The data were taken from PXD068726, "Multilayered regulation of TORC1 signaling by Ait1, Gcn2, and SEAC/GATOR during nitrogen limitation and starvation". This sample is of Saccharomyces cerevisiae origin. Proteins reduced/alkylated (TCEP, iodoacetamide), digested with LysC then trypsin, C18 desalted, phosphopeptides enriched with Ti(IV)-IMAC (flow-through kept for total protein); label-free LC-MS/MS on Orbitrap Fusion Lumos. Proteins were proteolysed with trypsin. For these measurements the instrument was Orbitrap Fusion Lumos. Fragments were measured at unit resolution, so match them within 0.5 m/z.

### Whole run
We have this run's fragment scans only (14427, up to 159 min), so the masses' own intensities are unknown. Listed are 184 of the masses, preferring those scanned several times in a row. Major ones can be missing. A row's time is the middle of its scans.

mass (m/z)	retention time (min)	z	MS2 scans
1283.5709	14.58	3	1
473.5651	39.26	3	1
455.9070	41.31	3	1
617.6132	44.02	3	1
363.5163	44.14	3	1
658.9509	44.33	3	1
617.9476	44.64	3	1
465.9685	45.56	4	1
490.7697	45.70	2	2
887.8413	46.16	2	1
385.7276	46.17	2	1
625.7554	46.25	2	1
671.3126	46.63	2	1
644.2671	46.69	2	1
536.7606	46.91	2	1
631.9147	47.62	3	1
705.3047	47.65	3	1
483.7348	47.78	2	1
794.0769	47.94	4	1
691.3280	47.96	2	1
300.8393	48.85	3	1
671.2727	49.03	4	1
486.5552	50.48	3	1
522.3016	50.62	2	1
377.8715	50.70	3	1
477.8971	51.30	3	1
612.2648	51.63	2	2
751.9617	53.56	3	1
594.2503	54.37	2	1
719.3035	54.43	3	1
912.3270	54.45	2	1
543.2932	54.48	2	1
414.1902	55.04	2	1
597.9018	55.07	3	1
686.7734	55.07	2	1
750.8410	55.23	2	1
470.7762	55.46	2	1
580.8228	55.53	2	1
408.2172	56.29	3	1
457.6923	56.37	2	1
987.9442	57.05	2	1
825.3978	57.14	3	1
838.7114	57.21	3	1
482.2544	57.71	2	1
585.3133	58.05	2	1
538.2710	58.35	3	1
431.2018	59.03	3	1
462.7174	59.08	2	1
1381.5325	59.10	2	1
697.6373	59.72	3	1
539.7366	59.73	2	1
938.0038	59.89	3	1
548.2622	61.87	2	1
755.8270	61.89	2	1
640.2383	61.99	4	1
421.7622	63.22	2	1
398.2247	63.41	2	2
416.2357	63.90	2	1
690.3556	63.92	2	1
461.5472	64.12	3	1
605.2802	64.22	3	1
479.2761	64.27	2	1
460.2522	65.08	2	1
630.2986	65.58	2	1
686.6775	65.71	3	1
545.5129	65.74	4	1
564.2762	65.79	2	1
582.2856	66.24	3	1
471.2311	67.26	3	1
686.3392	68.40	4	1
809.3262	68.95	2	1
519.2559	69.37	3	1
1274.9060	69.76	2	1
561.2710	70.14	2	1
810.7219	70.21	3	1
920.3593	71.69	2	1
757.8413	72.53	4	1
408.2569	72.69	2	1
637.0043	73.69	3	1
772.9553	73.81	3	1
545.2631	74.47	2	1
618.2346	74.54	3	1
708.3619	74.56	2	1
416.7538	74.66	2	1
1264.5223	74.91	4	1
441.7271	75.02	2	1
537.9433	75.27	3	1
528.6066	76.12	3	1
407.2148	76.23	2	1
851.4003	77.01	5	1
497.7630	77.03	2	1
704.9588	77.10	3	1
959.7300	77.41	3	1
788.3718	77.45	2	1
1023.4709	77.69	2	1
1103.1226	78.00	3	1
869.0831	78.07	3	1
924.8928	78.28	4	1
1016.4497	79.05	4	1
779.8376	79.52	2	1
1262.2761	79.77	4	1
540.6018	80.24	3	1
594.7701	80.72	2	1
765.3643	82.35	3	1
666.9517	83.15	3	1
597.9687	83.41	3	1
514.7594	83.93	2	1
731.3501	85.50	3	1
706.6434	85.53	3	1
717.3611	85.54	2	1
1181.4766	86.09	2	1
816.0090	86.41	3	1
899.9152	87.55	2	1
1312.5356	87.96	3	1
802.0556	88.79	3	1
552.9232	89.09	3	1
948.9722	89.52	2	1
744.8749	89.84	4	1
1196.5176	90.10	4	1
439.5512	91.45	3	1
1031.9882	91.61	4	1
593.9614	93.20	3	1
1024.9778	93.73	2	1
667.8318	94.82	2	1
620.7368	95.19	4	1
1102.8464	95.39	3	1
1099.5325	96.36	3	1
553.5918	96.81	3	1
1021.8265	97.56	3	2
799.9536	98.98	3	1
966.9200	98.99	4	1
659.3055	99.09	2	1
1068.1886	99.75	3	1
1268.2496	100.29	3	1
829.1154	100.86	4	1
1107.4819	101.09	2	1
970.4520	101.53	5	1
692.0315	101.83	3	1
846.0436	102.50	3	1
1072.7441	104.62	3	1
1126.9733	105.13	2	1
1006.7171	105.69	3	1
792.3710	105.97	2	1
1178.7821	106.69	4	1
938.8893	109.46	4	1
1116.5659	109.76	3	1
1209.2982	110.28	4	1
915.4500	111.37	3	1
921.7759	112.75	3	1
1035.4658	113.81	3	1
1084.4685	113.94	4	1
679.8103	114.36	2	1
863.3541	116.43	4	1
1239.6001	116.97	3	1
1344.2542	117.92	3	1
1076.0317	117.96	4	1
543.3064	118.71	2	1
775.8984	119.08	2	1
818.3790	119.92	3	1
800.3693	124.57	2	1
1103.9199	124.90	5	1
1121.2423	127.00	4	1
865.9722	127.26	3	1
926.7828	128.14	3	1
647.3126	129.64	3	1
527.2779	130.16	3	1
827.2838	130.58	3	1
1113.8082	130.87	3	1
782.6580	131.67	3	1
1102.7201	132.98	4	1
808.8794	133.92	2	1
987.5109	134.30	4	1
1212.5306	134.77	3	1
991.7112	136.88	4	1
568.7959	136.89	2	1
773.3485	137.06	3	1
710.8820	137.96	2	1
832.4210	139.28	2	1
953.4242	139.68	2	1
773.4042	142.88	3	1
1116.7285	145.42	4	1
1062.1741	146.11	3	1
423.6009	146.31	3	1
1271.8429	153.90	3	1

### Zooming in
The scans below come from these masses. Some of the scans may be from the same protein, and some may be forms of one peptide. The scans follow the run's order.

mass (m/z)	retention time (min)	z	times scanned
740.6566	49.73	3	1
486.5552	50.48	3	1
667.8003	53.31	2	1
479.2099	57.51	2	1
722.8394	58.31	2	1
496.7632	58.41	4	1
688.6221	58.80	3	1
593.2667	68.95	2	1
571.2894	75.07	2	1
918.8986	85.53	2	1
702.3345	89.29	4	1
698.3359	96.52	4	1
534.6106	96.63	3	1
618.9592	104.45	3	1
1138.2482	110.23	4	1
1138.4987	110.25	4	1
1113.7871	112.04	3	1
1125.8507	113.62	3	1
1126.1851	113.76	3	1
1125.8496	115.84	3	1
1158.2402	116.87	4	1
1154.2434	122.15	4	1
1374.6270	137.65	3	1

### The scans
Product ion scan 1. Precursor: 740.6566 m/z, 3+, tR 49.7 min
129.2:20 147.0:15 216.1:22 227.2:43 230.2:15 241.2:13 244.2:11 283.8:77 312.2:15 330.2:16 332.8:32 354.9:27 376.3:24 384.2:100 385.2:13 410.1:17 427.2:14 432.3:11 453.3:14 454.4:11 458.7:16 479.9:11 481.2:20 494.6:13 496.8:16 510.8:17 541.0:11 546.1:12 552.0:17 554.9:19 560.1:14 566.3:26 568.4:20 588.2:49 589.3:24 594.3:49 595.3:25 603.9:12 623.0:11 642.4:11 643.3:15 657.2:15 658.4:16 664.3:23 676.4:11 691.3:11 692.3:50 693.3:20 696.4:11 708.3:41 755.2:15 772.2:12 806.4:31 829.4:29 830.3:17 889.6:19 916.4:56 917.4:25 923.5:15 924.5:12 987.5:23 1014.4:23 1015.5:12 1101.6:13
Rank 1: RSAS[Phospho]PINTNNASGDS[Phospho]PDTKK (confidence 0.95)
From: Oleate-activated transcription factor 1 (OAF1, P39720)
Assignments: y1 147.0; y3 376.3; y5 588.2; y6 755.2; y9 1014.4; b2 244.2; b6 692.3; b7 806.4; b10(2+) 568.4; b11(2+) 603.9; y8-98 829.4; y9-98 916.4; y10-98 987.5; y11-98 1101.6; b4-98 384.2; b5-98 481.2; b5-98(2+) 241.2; b6-98 594.3; b7-98(2+) 354.9; b11-98(2+) 554.9; a2 216.1; a1 or y1-18 129.2; y12(2+) or y6-98 657.2; y7-98 or y15-98(2+) 772.2; precursor-98(3+) 708.3; b4-98 M+1 385.2; y5 M+1 589.3; b6-98 M+1 595.3; b6 M+1 693.3; y8-98 M+1 830.3; y9-98 M+1 917.4; y9 M+1 1015.5

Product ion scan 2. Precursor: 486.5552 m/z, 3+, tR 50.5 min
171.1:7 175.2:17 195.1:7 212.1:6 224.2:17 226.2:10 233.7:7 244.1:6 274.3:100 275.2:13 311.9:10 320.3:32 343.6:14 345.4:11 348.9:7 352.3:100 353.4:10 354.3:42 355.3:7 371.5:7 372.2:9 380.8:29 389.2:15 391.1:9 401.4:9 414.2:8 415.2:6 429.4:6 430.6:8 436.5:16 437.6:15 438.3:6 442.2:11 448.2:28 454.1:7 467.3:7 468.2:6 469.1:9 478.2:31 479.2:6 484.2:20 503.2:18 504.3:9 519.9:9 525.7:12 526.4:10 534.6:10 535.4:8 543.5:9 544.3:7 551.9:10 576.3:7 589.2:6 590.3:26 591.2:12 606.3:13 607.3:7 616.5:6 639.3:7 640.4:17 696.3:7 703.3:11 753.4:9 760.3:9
Rank 1: QESRSS[Phospho]LSNDVR (confidence 0.55); QESRS[Phospho]SLSNDVR (confidence 0.35); QES[Phospho]RSSLSNDVR (confidence 0.05)
Too few site-determining ions to place the modification firmly.
From: ADP-ribosylation factor guanine nucleotide-exchange factor SEC7 (SEC7, P11075)
Assignments (first sequence): y1 175.2; y2 274.3; y3 389.2; y3(2+) 195.1; y4 503.2; y5 590.3; y6 703.3; y6(2+) 352.3; b8(2+) 478.2; y10-98(2+) 551.9; y11-98(2+) 616.5; b4-17 484.2; b8-98(2+) 429.4; b9-18(2+) 526.4; y3-17 or y9(3+) 372.2; y5 M+1 591.2

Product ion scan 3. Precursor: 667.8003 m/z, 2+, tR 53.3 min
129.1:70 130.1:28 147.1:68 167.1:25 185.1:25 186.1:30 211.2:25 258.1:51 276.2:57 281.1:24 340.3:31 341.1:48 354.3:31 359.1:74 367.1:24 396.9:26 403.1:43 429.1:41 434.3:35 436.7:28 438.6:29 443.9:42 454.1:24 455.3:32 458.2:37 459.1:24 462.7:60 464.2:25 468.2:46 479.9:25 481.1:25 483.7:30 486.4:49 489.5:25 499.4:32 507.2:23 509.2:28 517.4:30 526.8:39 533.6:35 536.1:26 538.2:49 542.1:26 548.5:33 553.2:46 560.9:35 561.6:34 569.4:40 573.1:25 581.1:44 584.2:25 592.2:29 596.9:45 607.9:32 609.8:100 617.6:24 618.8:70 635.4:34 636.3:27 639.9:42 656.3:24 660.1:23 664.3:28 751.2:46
Rank 1: PSVC[Carbamidomethyl]HTS[Phospho]PIEK (confidence 0.80); PSVC[Carbamidomethyl]HT[Phospho]SPIEK (confidence 0.15)
Too few site-determining ions to place the modification firmly.
From: Peroxisomal protein PEX21 (PEX21, P50091)
Assignments (first sequence): y1 147.1; y2 276.2; y4 486.4; b2 185.1; y6-98 656.3; b2-18 167.1; b6-18 664.3; b7-98 751.2; precursor-98(2+) 618.8

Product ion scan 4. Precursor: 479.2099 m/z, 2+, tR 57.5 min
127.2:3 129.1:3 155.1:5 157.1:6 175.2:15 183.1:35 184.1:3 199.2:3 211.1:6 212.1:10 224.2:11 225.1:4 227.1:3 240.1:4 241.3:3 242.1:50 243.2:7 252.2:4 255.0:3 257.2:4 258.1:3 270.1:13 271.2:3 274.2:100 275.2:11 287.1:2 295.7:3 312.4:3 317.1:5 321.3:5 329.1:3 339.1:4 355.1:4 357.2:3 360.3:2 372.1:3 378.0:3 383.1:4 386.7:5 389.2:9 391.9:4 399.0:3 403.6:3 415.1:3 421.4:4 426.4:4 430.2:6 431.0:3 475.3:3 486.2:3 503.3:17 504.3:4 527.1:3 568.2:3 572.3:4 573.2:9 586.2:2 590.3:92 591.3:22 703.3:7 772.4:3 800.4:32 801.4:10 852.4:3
Rank 1: SS[Phospho]LSNDVR (confidence 0.85); S[Phospho]SLSNDVR (confidence 0.15)
Too few site-determining ions to place the modification firmly.
From: ADP-ribosylation factor guanine nucleotide-exchange factor SEC7 (SEC7, P11075)
Assignments (first sequence): y1 175.2; y2 274.2; y3 389.2; y4 503.3; y5 590.3; y6 703.3; b2 255.0; y2-17 257.2; y5-18 572.3; y5-17 573.2; y7-98 772.4; y7-18 852.4; b3-98 270.1; b4-98 357.2; b6-98 586.2; a2 227.1; y4 M+1 504.3; y5 M+1 591.3

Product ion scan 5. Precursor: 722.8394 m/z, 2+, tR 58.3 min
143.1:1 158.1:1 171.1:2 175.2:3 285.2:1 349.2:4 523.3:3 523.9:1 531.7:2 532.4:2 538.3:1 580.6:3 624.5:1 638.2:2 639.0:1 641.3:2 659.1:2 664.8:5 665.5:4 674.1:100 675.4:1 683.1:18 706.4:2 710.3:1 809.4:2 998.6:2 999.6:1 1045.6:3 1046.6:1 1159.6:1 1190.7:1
Rank 1: VANPRVS[Phospho]YESSR (confidence 0.98)
From: ADP-ribosylation factor guanine nucleotide-exchange factor SEC7 (SEC7, P11075)
Assignments: y1 175.2; y3 349.2; y5 641.3; y9(2+) 580.6; y10(2+) 638.2; b2 171.1; y6-98 710.3; y7-98 809.4; y8-18 1045.6; y8-18(2+) 523.3; y9-98(2+) 531.7; b7-98 706.4; b9-98 998.6; precursor-98(2+) 674.1; b9-98 M+1 999.6

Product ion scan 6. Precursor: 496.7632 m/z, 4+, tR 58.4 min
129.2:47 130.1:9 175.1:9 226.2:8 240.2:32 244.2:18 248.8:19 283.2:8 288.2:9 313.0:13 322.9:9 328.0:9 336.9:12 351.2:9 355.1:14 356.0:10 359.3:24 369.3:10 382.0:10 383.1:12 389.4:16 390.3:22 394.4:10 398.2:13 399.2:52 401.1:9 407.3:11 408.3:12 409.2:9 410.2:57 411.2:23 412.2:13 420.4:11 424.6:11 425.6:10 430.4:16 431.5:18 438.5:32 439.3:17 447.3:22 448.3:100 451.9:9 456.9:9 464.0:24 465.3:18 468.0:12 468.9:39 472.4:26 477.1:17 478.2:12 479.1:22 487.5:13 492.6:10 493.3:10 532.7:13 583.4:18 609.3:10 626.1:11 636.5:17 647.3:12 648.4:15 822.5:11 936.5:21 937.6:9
Rank 1: RLGT[Phospho]PESVKPANASHAIR (confidence 0.95)
From: Mediator of RNA polymerase II transcription subunit 14 (RGR1, P19263)
Assignments: y1 175.1; y2 288.2; y3 359.3; y5 583.4; y9 936.5; y9(2+) 468.9; y10(2+) 532.7; y12(2+) 626.1; b4-98 410.2; a1 129.2; b6-98 or y6-18 636.5; b8-98 or y8-17 822.5; precursor-98(4+) 472.4; precursor-18(4+) 492.6; y9 M+1 937.6

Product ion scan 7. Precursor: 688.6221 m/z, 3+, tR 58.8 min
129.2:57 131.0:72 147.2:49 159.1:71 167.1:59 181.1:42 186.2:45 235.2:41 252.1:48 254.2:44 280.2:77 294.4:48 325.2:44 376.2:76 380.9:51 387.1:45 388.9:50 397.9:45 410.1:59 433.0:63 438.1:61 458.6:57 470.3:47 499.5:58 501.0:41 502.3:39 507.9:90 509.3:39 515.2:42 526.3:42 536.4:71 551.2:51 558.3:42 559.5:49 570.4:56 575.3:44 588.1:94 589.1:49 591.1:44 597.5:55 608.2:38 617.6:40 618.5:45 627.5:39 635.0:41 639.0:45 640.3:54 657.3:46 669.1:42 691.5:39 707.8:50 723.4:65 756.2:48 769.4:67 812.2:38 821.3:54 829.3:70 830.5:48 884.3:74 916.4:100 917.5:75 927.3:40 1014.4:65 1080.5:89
Against scan 1, this peptide measures about 156.10 Da lighter. Recurring here: scan 1's y1, y3 and y9.
Rank 1: SAS[Phospho]PINTNNASGDS[Phospho]PDTKK (confidence 0.85)
From: Oleate-activated transcription factor 1 (OAF1, P39720)
Assignments: y1 147.2; y3 376.2; y8 927.3; y9 1014.4; y9(2+) 507.9; y12(2+) 657.3; y13(2+) 707.8; y15(2+) 821.3; b2 159.1; a2 131.0

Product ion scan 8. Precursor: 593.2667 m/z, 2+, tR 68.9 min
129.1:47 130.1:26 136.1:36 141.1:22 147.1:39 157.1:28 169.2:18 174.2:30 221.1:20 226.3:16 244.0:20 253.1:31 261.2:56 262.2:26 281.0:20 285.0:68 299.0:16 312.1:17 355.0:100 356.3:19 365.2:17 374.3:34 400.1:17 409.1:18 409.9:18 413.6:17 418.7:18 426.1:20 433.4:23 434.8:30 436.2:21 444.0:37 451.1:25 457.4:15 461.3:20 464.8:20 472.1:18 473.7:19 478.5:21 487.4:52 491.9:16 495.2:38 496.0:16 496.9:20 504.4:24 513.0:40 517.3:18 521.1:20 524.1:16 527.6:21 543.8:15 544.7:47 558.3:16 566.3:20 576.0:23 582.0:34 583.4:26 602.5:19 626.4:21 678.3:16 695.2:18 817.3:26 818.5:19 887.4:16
Rank 1: NS[Phospho]SSQDLLNK (confidence 0.85); NSS[Phospho]SQDLLNK (confidence 0.15)
Too few site-determining ions to place the modification firmly.
From: Factor arrest protein 11 (FAR11, P53917)
Assignments (first sequence): y1 147.1; y2 261.2; y3 374.3; y4 487.4; y5 602.5; y7 817.3; y1-18 129.1; y3-18 356.3; precursor-98(2+) 544.7

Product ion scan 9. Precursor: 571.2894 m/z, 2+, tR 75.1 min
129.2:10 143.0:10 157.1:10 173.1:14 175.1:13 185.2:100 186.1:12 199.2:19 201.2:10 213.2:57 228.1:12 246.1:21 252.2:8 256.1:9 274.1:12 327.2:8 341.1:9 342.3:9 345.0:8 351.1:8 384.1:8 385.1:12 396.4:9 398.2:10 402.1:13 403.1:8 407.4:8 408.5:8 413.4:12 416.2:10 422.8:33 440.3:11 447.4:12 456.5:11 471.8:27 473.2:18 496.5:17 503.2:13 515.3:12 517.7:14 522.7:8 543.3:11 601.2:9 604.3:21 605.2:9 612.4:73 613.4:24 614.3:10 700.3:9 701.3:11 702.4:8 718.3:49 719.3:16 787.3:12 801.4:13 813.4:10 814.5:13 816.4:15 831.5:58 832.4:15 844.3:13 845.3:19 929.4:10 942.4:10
Rank 1: VLLNTTSS[Phospho]AR (confidence 0.70); VLLNTTS[Phospho]SAR (confidence 0.25)
Too few site-determining ions to place the modification firmly.
From: ADP-ribosylation factor guanine nucleotide-exchange factor SEC7 (SEC7, P11075)
Assignments (first sequence): y1 175.1; y2 246.1; y5 601.2; y7 816.4; y8 929.4; b2 213.2; b4 440.3; y1-18 157.1; y2-18 228.1; y4-98 402.1; y5-98 503.2; y6-98 604.3; y7-98 718.3; y8-98 831.5; a2 185.2; y6-98 M+1 605.2; y7-98 M+1 719.3; y8-98 M+1 832.4

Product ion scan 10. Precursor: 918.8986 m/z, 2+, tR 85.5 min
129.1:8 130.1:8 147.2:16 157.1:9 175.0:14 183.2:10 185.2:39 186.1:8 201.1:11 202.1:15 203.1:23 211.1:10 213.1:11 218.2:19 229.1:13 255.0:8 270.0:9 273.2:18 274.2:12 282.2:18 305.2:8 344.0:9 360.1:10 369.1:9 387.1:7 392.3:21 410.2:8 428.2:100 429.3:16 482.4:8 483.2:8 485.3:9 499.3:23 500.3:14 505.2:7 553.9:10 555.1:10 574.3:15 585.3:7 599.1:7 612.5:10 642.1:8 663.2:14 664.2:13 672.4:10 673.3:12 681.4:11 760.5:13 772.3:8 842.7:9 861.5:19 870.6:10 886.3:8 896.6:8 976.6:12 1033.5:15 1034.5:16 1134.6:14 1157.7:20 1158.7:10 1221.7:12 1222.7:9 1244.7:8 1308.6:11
Rank 1: SDIDSSTGDTSVS[Phospho]ISGTK (confidence 0.95)
From: GTP-binding protein RHO4 (RHO4, Q00246)
Assignments: y1 147.2; y3 305.2; y4 392.3; y5 505.2; y6 672.4; b2 203.1; y1-18 129.1; y6-98 574.3; y7-98 673.3; y8-98 760.5; y9-98 861.5; y10-98 976.6; y11-98 1033.5; y12-98 1134.6; y13-98 1221.7; y14-98 1308.6; b2-18 185.2; a2 175.0; y13-98 M+1 1222.7

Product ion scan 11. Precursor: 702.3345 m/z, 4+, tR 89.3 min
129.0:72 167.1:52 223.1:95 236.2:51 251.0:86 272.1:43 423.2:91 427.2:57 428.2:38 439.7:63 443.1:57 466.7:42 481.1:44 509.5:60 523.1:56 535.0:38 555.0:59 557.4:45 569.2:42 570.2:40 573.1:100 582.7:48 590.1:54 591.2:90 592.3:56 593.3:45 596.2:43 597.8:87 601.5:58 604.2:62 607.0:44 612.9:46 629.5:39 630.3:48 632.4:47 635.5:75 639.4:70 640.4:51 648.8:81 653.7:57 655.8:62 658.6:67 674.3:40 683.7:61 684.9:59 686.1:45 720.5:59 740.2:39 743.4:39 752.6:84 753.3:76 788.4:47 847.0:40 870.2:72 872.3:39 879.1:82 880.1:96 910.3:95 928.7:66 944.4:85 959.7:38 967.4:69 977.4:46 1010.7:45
Rank 1: HIATPAPS[Phospho]PPSS[Phospho]PQLM[Oxidation]HLGEGPRPR (confidence 0.50); HIATPAPSPPS[Phospho]S[Phospho]PQLM[Oxidation]HLGEGPRPR (confidence 0.25); HIATPAPS[Phospho]PPS[Phospho]SPQLM[Oxidation]HLGEGPRPR (confidence 0.10)
Too few site-determining ions to place the modification firmly.
From: Factor arrest protein 11 (FAR11, P53917)
Assignments (first sequence): y2 272.1; y13(2+) 752.6; b2 251.0; b4 423.2; b6 591.2; a2 223.1

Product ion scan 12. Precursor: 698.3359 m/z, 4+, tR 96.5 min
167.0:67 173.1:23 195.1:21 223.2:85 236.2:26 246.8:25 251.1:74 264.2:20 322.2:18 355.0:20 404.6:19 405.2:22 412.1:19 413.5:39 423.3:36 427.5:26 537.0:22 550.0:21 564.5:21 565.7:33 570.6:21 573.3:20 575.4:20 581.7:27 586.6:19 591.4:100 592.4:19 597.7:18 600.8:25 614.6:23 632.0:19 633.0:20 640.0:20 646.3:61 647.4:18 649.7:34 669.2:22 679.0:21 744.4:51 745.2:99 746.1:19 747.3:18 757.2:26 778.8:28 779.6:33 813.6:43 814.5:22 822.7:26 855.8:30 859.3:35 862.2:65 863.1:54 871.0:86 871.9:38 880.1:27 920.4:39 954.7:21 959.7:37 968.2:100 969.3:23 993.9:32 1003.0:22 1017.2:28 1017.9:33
Rank 1: HIATPAPS[Phospho]PPSS[Phospho]PQLMHLGEGPRPR (confidence 0.85); HIATPAPS[Phospho]PPS[Phospho]SPQLMHLGEGPRPR (confidence 0.05)
Too few site-determining ions to place the modification firmly.
From: Factor arrest protein 11 (FAR11, P53917)
Assignments (first sequence): y13(2+) 744.4; y16(2+) 920.4; y17(3+) 646.3; b2 251.1; b3 322.2; b4 423.3; b6 591.4; y5-18 564.5; y15-98(2+) 822.7; b4-18 405.2; b6-18 573.3; a2 223.2; y10(2+) or y15-18(3+) 575.4; y18-98(2+) or b18-18(2+) 1003.0; b6 M+1 592.4

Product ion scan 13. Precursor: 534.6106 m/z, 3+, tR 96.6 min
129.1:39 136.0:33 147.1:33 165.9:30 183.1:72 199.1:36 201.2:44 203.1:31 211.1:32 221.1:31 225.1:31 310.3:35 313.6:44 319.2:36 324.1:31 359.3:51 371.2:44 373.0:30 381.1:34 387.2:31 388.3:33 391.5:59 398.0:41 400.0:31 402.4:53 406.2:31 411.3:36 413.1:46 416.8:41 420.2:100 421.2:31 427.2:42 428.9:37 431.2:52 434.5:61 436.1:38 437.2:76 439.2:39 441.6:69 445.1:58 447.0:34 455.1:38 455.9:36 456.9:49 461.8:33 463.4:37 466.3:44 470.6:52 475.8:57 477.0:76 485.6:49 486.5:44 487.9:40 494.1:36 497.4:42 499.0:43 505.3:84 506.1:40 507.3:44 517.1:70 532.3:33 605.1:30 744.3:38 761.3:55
Rank 1: SDEVTPLVQNVTGDK (confidence 0.99)
From: Threonine synthase (THR4, P16120)
Assignments: y1 147.1; y3 319.2; y4 420.2; y7 761.3; y7(2+) 381.1; b2 203.1; b5 532.3; b4 or y8(2+) 431.2

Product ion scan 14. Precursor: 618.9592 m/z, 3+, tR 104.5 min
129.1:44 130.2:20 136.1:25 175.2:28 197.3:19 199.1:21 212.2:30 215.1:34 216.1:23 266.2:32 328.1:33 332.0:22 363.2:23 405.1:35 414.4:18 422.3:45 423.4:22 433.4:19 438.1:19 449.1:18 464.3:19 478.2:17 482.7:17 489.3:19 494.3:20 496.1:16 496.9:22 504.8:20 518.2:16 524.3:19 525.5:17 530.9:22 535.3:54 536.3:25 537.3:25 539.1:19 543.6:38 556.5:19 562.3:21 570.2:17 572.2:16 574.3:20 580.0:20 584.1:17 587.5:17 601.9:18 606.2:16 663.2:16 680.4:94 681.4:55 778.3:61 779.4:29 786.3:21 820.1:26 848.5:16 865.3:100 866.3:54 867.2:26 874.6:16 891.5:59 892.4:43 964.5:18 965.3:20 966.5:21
Rank 1: [Gln->pyro-Glu]-QLKPTEPNVSY[Phospho]IC[Carbamidomethyl]SR (confidence 0.95)
From: Serine/threonine-protein kinase RIM11/MSD1 (RIM11, P38615)
Assignments: y1 175.2; y3 422.3; y4 535.3; y5 778.3; y6 865.3; y7 964.5; y7(2+) 482.7; b6 680.4; b8 891.5; b9(2+) 496.1; y6(2+) or b4-17 433.4; y4 M+1 536.3; y5 M+1 779.4; y6 M+1 866.3; b8 M+1 892.4

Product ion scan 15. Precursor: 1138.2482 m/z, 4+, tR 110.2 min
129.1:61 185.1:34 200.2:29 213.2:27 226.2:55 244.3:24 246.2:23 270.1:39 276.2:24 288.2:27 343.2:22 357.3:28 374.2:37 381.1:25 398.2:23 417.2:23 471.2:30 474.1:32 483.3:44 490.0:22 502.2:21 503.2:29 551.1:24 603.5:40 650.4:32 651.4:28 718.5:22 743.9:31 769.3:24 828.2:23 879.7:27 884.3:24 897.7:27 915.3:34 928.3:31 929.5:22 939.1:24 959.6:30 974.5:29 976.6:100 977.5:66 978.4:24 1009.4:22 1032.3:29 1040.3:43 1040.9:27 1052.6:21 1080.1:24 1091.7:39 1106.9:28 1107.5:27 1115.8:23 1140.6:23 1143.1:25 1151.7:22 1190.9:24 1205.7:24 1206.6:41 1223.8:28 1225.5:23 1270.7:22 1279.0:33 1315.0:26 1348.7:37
Rank 1: SSIM[Oxidation]TSNDDFKPTY[Phospho]EDEESRSLSSQNIDADDPTQFENLK (confidence 0.15); SSIM[Oxidation]TSNDDFKPT[Phospho]YEDEESRSLSSQNIDADDPTQFENLK (confidence 0.15); SSIM[Oxidation]TSNDDFKPTYEDEES[Phospho]RSLSSQNIDADDPTQFENLK (confidence 0.10); SSIM[Oxidation]TSNDDFKPTYEDEESRS[Phospho]LSSQNIDADDPTQFENLK (confidence 0.10)
Too few site-determining ions to place the modification firmly.
From: ADP-ribosylation factor guanine nucleotide-exchange factor SEC7 (SEC7, P11075), if the peptide is right
Assignments (first sequence): y3 374.2; y4 503.2; y5 650.4; y7 879.7; y8 976.6; y9 1091.7; y10 1206.6; b3 288.2; b22(2+) 1315.0; b29(3+) 1115.8; y1-18 129.1; y3-17 357.3; y19-18(2+) 1052.6; b3-18 270.1; b4-18 417.2; b11-17 1225.5; y8 M+1 977.5

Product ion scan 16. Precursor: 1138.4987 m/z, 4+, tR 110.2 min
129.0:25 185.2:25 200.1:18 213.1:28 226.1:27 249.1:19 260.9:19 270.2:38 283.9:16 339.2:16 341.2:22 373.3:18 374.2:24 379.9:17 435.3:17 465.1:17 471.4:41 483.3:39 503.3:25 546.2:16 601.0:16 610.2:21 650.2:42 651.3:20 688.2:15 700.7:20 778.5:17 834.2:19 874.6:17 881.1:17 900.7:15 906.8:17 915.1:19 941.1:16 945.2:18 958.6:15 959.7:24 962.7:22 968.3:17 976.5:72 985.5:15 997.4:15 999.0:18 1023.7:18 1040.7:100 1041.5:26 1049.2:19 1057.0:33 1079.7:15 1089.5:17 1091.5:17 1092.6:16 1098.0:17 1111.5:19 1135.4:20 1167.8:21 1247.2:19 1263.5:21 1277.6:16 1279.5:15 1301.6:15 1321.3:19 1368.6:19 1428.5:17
Rank 1: SSIM[Oxidation]TS[Phospho]NDDFKPTYEDEESRSLSSQNIDADDPTQFENLK with an M+1 precursor (confidence 0.15); SSIM[Oxidation]TSNDDFKPT[Phospho]YEDEESRSLSSQNIDADDPTQFENLK with an M+1 precursor (confidence 0.10); SSIM[Oxidation]TSNDDFKPTYEDEESRS[Phospho]LSSQNIDADDPTQFENLK with an M+1 precursor (confidence 0.10); S[Phospho]SIM[Oxidation]TSNDDFKPTYEDEESRSLSSQNIDADDPTQFENLK with an M+1 precursor (confidence 0.10)
Too few site-determining ions to place the modification firmly.
From: ADP-ribosylation factor guanine nucleotide-exchange factor SEC7 (SEC7, P11075), if the peptide is right
Assignments (first sequence): y3 374.2; y4 503.3; y5 650.2; y6 778.5; y8 976.5; y9 1091.5; y11 1277.6; y15(2+) 874.6; b4 435.3; b15(2+) 906.8; y8-18 958.6; b3-18 270.2; y5 M+1 651.3

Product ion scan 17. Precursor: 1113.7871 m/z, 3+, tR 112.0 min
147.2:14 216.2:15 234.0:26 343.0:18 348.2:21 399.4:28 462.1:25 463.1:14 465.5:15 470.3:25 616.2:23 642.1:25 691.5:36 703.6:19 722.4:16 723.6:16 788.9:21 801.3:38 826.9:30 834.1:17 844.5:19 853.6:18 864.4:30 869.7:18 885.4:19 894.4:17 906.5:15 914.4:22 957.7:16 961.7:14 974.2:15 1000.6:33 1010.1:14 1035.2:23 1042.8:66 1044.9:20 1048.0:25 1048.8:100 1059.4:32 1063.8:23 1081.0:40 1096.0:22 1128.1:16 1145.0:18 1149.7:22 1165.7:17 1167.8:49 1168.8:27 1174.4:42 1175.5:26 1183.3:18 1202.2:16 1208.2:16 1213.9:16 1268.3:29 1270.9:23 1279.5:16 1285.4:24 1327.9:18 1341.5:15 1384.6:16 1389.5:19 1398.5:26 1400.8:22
Rank 1: RIEAFS[Phospho]DEEDFNETDNDRADS[Phospho]FINNSK with an M+1 precursor (confidence 0.70); RIEAFS[Phospho]DEEDFNET[Phospho]DNDRADSFINNSK with an M+1 precursor (confidence 0.15)
Too few site-determining ions to place the modification firmly.
From: Topoisomerase 1-associated factor 2 (TOF2, Q02208)
Assignments (first sequence): y1 147.2; y2 234.0; y3 348.2; y4 462.1; y6 722.4; y10(2+) 616.2; b3 399.4; b4 470.3; b19(2+) 1167.8; y2-18 216.2; y8-98 906.5; y15-18(2+) 894.4; y18-98(2+) 1042.8; b7-98 801.3; b9-98 1059.4; b10-98 1174.4; precursor-98(3+) 1081.0; b10-98 M+1 1175.5

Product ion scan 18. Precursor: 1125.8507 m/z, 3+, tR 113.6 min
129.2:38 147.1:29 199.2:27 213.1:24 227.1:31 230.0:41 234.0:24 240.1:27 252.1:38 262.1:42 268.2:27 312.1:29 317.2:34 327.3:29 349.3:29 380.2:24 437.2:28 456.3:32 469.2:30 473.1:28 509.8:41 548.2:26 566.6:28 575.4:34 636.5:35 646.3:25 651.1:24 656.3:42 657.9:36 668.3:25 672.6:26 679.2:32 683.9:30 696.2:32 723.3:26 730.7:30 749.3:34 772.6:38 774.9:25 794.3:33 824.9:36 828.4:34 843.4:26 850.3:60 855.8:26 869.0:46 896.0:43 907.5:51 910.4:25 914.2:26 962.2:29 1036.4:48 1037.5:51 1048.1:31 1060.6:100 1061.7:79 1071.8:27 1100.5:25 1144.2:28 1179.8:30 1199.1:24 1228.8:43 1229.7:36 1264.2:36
Rank 1: NHQQQSAIELSEASENAET[Phospho]PAPLTLENMDK (confidence 0.45); NHQQQSAIELS[Phospho]EASENAETPAPLTLENMDK (confidence 0.35); NHQQQSAIELSEAS[Phospho]ENAETPAPLTLENMDK (confidence 0.15)
Too few site-determining ions to place the modification firmly.
From: ADP-ribosylation factor guanine nucleotide-exchange factor SEC7 (SEC7, P11075)
Assignments (first sequence): y1 147.1; y2 262.1; y6 749.3; y7 850.3; y9 1060.6; y11 1228.8; b2 252.1; b3 380.2; b6 723.3; b7 794.3; b8 907.5; b9 1036.4; b10(2+) 575.4; y1-18 129.2; b2-18 234.0; b17-18(2+) 910.4; y5 or b5 636.5; y9 M+1 1061.7; y11 M+1 1229.7

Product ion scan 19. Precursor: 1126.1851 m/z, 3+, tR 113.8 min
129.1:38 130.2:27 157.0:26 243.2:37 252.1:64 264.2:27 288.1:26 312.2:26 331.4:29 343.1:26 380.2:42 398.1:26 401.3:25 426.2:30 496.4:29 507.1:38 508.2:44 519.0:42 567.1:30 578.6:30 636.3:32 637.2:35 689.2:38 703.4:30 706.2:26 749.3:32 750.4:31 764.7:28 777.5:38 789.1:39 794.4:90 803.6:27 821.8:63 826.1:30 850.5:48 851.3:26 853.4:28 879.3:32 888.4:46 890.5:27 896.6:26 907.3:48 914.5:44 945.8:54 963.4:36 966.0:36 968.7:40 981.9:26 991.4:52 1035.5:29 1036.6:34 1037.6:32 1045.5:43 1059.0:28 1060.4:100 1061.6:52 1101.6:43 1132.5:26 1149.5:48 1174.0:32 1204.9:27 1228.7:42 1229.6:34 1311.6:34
Rank 1: NHQQQSAIELSEASENAET[Phospho]PAPLTLENMDK with an M+1 precursor (confidence 0.65); NHQQQSAIELS[Phospho]EASENAETPAPLTLENMDK with an M+1 precursor (confidence 0.15); NHQQQSAIELSEAS[Phospho]ENAETPAPLTLENMDK with an M+1 precursor (confidence 0.15)
Too few site-determining ions to place the modification firmly.
From: ADP-ribosylation factor guanine nucleotide-exchange factor SEC7 (SEC7, P11075)
Assignments (first sequence): y4 507.1; y6 749.3; y7 850.5; y8 963.4; y9 1060.4; y11 1228.7; b2 252.1; b3 380.2; b4 508.2; b7 794.4; b7(2+) 398.1; b8 907.3; b9 1036.6; b9(2+) 519.0; b10 1149.5; y1-18 129.1; y12-98 1311.6; y15-18(2+) 853.4; b6-17 706.2; b8-17 890.5; b10-17 1132.5; y5 or b5 636.3; y9 M+1 1061.6; y11 M+1 1229.6

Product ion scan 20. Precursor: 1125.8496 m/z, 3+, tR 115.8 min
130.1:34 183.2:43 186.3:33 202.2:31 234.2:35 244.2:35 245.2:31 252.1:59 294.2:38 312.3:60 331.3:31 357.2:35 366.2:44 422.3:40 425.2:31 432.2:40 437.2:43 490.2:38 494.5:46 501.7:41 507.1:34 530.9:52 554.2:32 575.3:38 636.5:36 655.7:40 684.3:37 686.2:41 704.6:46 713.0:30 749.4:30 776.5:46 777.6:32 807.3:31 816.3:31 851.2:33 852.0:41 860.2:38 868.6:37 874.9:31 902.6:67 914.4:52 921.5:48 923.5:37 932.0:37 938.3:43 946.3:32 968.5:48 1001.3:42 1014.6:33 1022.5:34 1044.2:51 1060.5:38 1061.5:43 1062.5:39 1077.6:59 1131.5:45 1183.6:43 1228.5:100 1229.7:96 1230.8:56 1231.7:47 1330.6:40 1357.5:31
Rank 1: NHQQQS[Phospho]AIELSEASENAETPAPLTLENMDK (confidence 0.35); NHQQQSAIELS[Phospho]EASENAETPAPLTLENMDK (confidence 0.20); NHQQQSAIELSEASENAET[Phospho]PAPLTLENMDK (confidence 0.15); NHQQQSAIELSEAS[Phospho]ENAETPAPLTLENMDK (confidence 0.15)
Too few site-determining ions to place the modification firmly.
From: ADP-ribosylation factor guanine nucleotide-exchange factor SEC7 (SEC7, P11075)
Assignments (first sequence): y4 507.1; y6 749.4; y9 1060.5; y10 1131.5; y11 1228.5; b2 252.1; b16-98(2+) 874.9; y11 M+1 1229.7

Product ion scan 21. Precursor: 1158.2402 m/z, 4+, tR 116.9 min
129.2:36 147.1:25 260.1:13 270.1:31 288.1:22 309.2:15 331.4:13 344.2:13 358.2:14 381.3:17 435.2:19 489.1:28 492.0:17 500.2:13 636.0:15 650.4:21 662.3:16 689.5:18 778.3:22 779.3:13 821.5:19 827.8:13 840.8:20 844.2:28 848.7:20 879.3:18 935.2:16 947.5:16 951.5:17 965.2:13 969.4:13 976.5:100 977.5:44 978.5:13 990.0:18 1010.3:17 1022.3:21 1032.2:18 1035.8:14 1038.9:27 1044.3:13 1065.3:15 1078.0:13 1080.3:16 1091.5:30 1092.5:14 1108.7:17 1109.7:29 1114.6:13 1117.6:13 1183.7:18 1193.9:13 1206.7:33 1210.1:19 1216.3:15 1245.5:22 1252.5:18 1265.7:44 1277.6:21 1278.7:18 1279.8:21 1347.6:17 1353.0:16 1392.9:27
Rank 1: SSIM[Oxidation]TSNDDFKPTYEDEESRS[Phospho]LSS[Phospho]QNIDADDPTQFENLK (confidence 0.05); SSIM[Oxidation]TSNDDFKPTYEDEESRS[Phospho]LS[Phospho]SQNIDADDPTQFENLK (confidence 0.05); SSIM[Oxidation]TSNDDFKPTYEDEES[Phospho]RSLS[Phospho]SQNIDADDPTQFENLK (confidence 0.05); SSIM[Oxidation]TSNDDFKPTYEDEES[Phospho]RSLSS[Phospho]QNIDADDPTQFENLK (confidence 0.05)
Too few site-determining ions to place the modification firmly.
From: ADP-ribosylation factor guanine nucleotide-exchange factor SEC7 (SEC7, P11075), if the peptide is right
Assignments (first sequence): y1 147.1; y5 650.4; y6 778.3; y7 879.3; y8 976.5; y9 1091.5; y10 1206.7; y11 1277.6; b3 288.1; b4 435.2; b10 1114.6; b27(3+) 1080.3; y1-18 129.2; b3-18 270.1; y2 or a3 260.1; y6 M+1 779.3; y8 M+1 977.5; y9 M+1 1092.5; y11 M+1 1278.7

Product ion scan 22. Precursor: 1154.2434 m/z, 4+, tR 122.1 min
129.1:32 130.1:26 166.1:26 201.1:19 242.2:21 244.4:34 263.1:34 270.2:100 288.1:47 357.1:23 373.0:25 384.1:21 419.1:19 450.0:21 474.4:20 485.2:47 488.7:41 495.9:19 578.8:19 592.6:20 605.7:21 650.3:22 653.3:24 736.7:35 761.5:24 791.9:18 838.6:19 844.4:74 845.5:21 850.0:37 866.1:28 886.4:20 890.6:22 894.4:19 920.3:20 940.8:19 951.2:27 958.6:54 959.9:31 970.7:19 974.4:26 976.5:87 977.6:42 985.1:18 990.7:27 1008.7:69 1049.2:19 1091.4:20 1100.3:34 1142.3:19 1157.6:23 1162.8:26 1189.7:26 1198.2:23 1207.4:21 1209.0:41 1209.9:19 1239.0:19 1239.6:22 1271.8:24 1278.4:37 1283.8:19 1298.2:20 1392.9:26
Rank 1: SSIMTSNDDFKPTYEDEES[Phospho]RS[Phospho]LSSQNIDADDPTQFENLK (confidence 0.05); SSIMTSNDDFKPTYEDEES[Phospho]RSLS[Phospho]SQNIDADDPTQFENLK (confidence 0.05); SSIMTSNDDFKPTYEDEESRSLS[Phospho]S[Phospho]QNIDADDPTQFENLK (confidence 0.05); SSIMTSNDDFKPTYEDEESRS[Phospho]LS[Phospho]SQNIDADDPTQFENLK (confidence 0.05)
Too few site-determining ions to place the modification firmly.
From: ADP-ribosylation factor guanine nucleotide-exchange factor SEC7 (SEC7, P11075), if the peptide is right
Assignments (first sequence): y5 650.3; y8 976.5; y8(2+) 488.7; y9 1091.4; y12 1392.9; b3 288.1; b4 419.1; b9 951.2; y1-18 129.1; y2-18 242.2; y3-17 357.1; b3-18 270.2; b20-18(2+) 1198.2; b22-98(2+) 1298.2; y8 M+1 977.6

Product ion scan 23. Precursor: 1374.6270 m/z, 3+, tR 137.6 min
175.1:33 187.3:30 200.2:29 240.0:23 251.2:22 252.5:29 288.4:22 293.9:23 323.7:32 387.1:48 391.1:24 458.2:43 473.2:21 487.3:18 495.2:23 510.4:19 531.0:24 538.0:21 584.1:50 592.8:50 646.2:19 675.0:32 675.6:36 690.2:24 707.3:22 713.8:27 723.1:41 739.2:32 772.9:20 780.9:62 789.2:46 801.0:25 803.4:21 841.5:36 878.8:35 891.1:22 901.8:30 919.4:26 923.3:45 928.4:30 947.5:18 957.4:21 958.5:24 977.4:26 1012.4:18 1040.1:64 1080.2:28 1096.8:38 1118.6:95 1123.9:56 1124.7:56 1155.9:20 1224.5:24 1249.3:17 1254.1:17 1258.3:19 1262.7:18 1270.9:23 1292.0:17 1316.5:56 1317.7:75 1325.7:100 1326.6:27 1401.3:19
Rank 1: no confident match

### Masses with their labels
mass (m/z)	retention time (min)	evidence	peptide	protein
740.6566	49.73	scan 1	RSAS[Phospho]PINTNNASGDS[Phospho]PDTKK	OAF1
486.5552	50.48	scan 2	QESRSS[Phospho]LSNDVR (site uncertain)	SEC7
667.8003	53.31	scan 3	PSVC[Carbamidomethyl]HTS[Phospho]PIEK (site uncertain)	PEX21
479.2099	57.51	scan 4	SS[Phospho]LSNDVR (site uncertain)	SEC7
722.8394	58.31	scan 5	VANPRVS[Phospho]YESSR	SEC7
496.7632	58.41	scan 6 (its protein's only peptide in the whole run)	RLGT[Phospho]PESVKPANASHAIR	RGR1 (rests on one peptide)
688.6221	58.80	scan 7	SAS[Phospho]PINTNNASGDS[Phospho]PDTKK	OAF1
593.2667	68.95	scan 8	NS[Phospho]SSQDLLNK (site uncertain)	FAR11
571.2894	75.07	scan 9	VLLNTTSS[Phospho]AR (site uncertain)	SEC7
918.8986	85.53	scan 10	SDIDSSTGDTSVS[Phospho]ISGTK	RHO4
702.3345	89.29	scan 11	HIATPAPS[Phospho]PPSS[Phospho]PQLM[Oxidation]HLGEGPRPR (site uncertain)	FAR11
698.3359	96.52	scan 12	HIATPAPS[Phospho]PPSS[Phospho]PQLMHLGEGPRPR (site uncertain)	FAR11
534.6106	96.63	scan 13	SDEVTPLVQNVTGDK	THR4
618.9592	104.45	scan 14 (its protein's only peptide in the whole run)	[Gln->pyro-Glu]-QLKPTEPNVSY[Phospho]IC[Carbamidomethyl]SR	RIM11 (rests on one peptide)
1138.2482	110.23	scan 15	SSIM[Oxidation]TSNDDFKPTY[Phospho]EDEESRSLSSQNIDADDPTQFENLK (only a guess)	SEC7, if the peptide is right
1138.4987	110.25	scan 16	SSIM[Oxidation]TS[Phospho]NDDFKPTYEDEESRSLSSQNIDADDPTQFENLK with an M+1 precursor (only a guess)	SEC7, if the peptide is right
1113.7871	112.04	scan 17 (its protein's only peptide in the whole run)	RIEAFS[Phospho]DEEDFNETDNDRADS[Phospho]FINNSK with an M+1 precursor (site uncertain)	TOF2 (rests on one peptide)
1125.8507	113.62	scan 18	NHQQQSAIELSEASENAET[Phospho]PAPLTLENMDK (site uncertain)	SEC7
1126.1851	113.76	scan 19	NHQQQSAIELSEASENAET[Phospho]PAPLTLENMDK with an M+1 precursor (site uncertain)	SEC7
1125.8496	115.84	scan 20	NHQQQS[Phospho]AIELSEASENAETPAPLTLENMDK (site uncertain)	SEC7
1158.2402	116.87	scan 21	SSIM[Oxidation]TSNDDFKPTYEDEESRS[Phospho]LSS[Phospho]QNIDADDPTQFENLK (only a guess)	SEC7, if the peptide is right
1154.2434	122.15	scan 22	SSIMTSNDDFKPTYEDEES[Phospho]RS[Phospho]LSSQNIDADDPTQFENLK (only a guess)	SEC7, if the peptide is right
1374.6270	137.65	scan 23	unknown	-

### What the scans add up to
- Scans 1 and 7: 2 peptides of Oleate-activated transcription factor 1 (OAF1, P39720). These scans cover residues 141-160 of its 1047 residues.
- Scans 2, 4, 5, 9, 18, 19 and 20: 5 peptides of ADP-ribosylation factor guanine nucleotide-exchange factor SEC7 (SEC7, P11075). These scans cover residues 442-471, 765-786 and 1214-1225 of its 2009 residues. Scans 15, 16, 21 and 22 may belong here too.
- Scans 8, 11 and 12: 2 peptides of Factor arrest protein 11 (FAR11, P53917). These scans cover residues 517-541 and 937-946 of its 953 residues.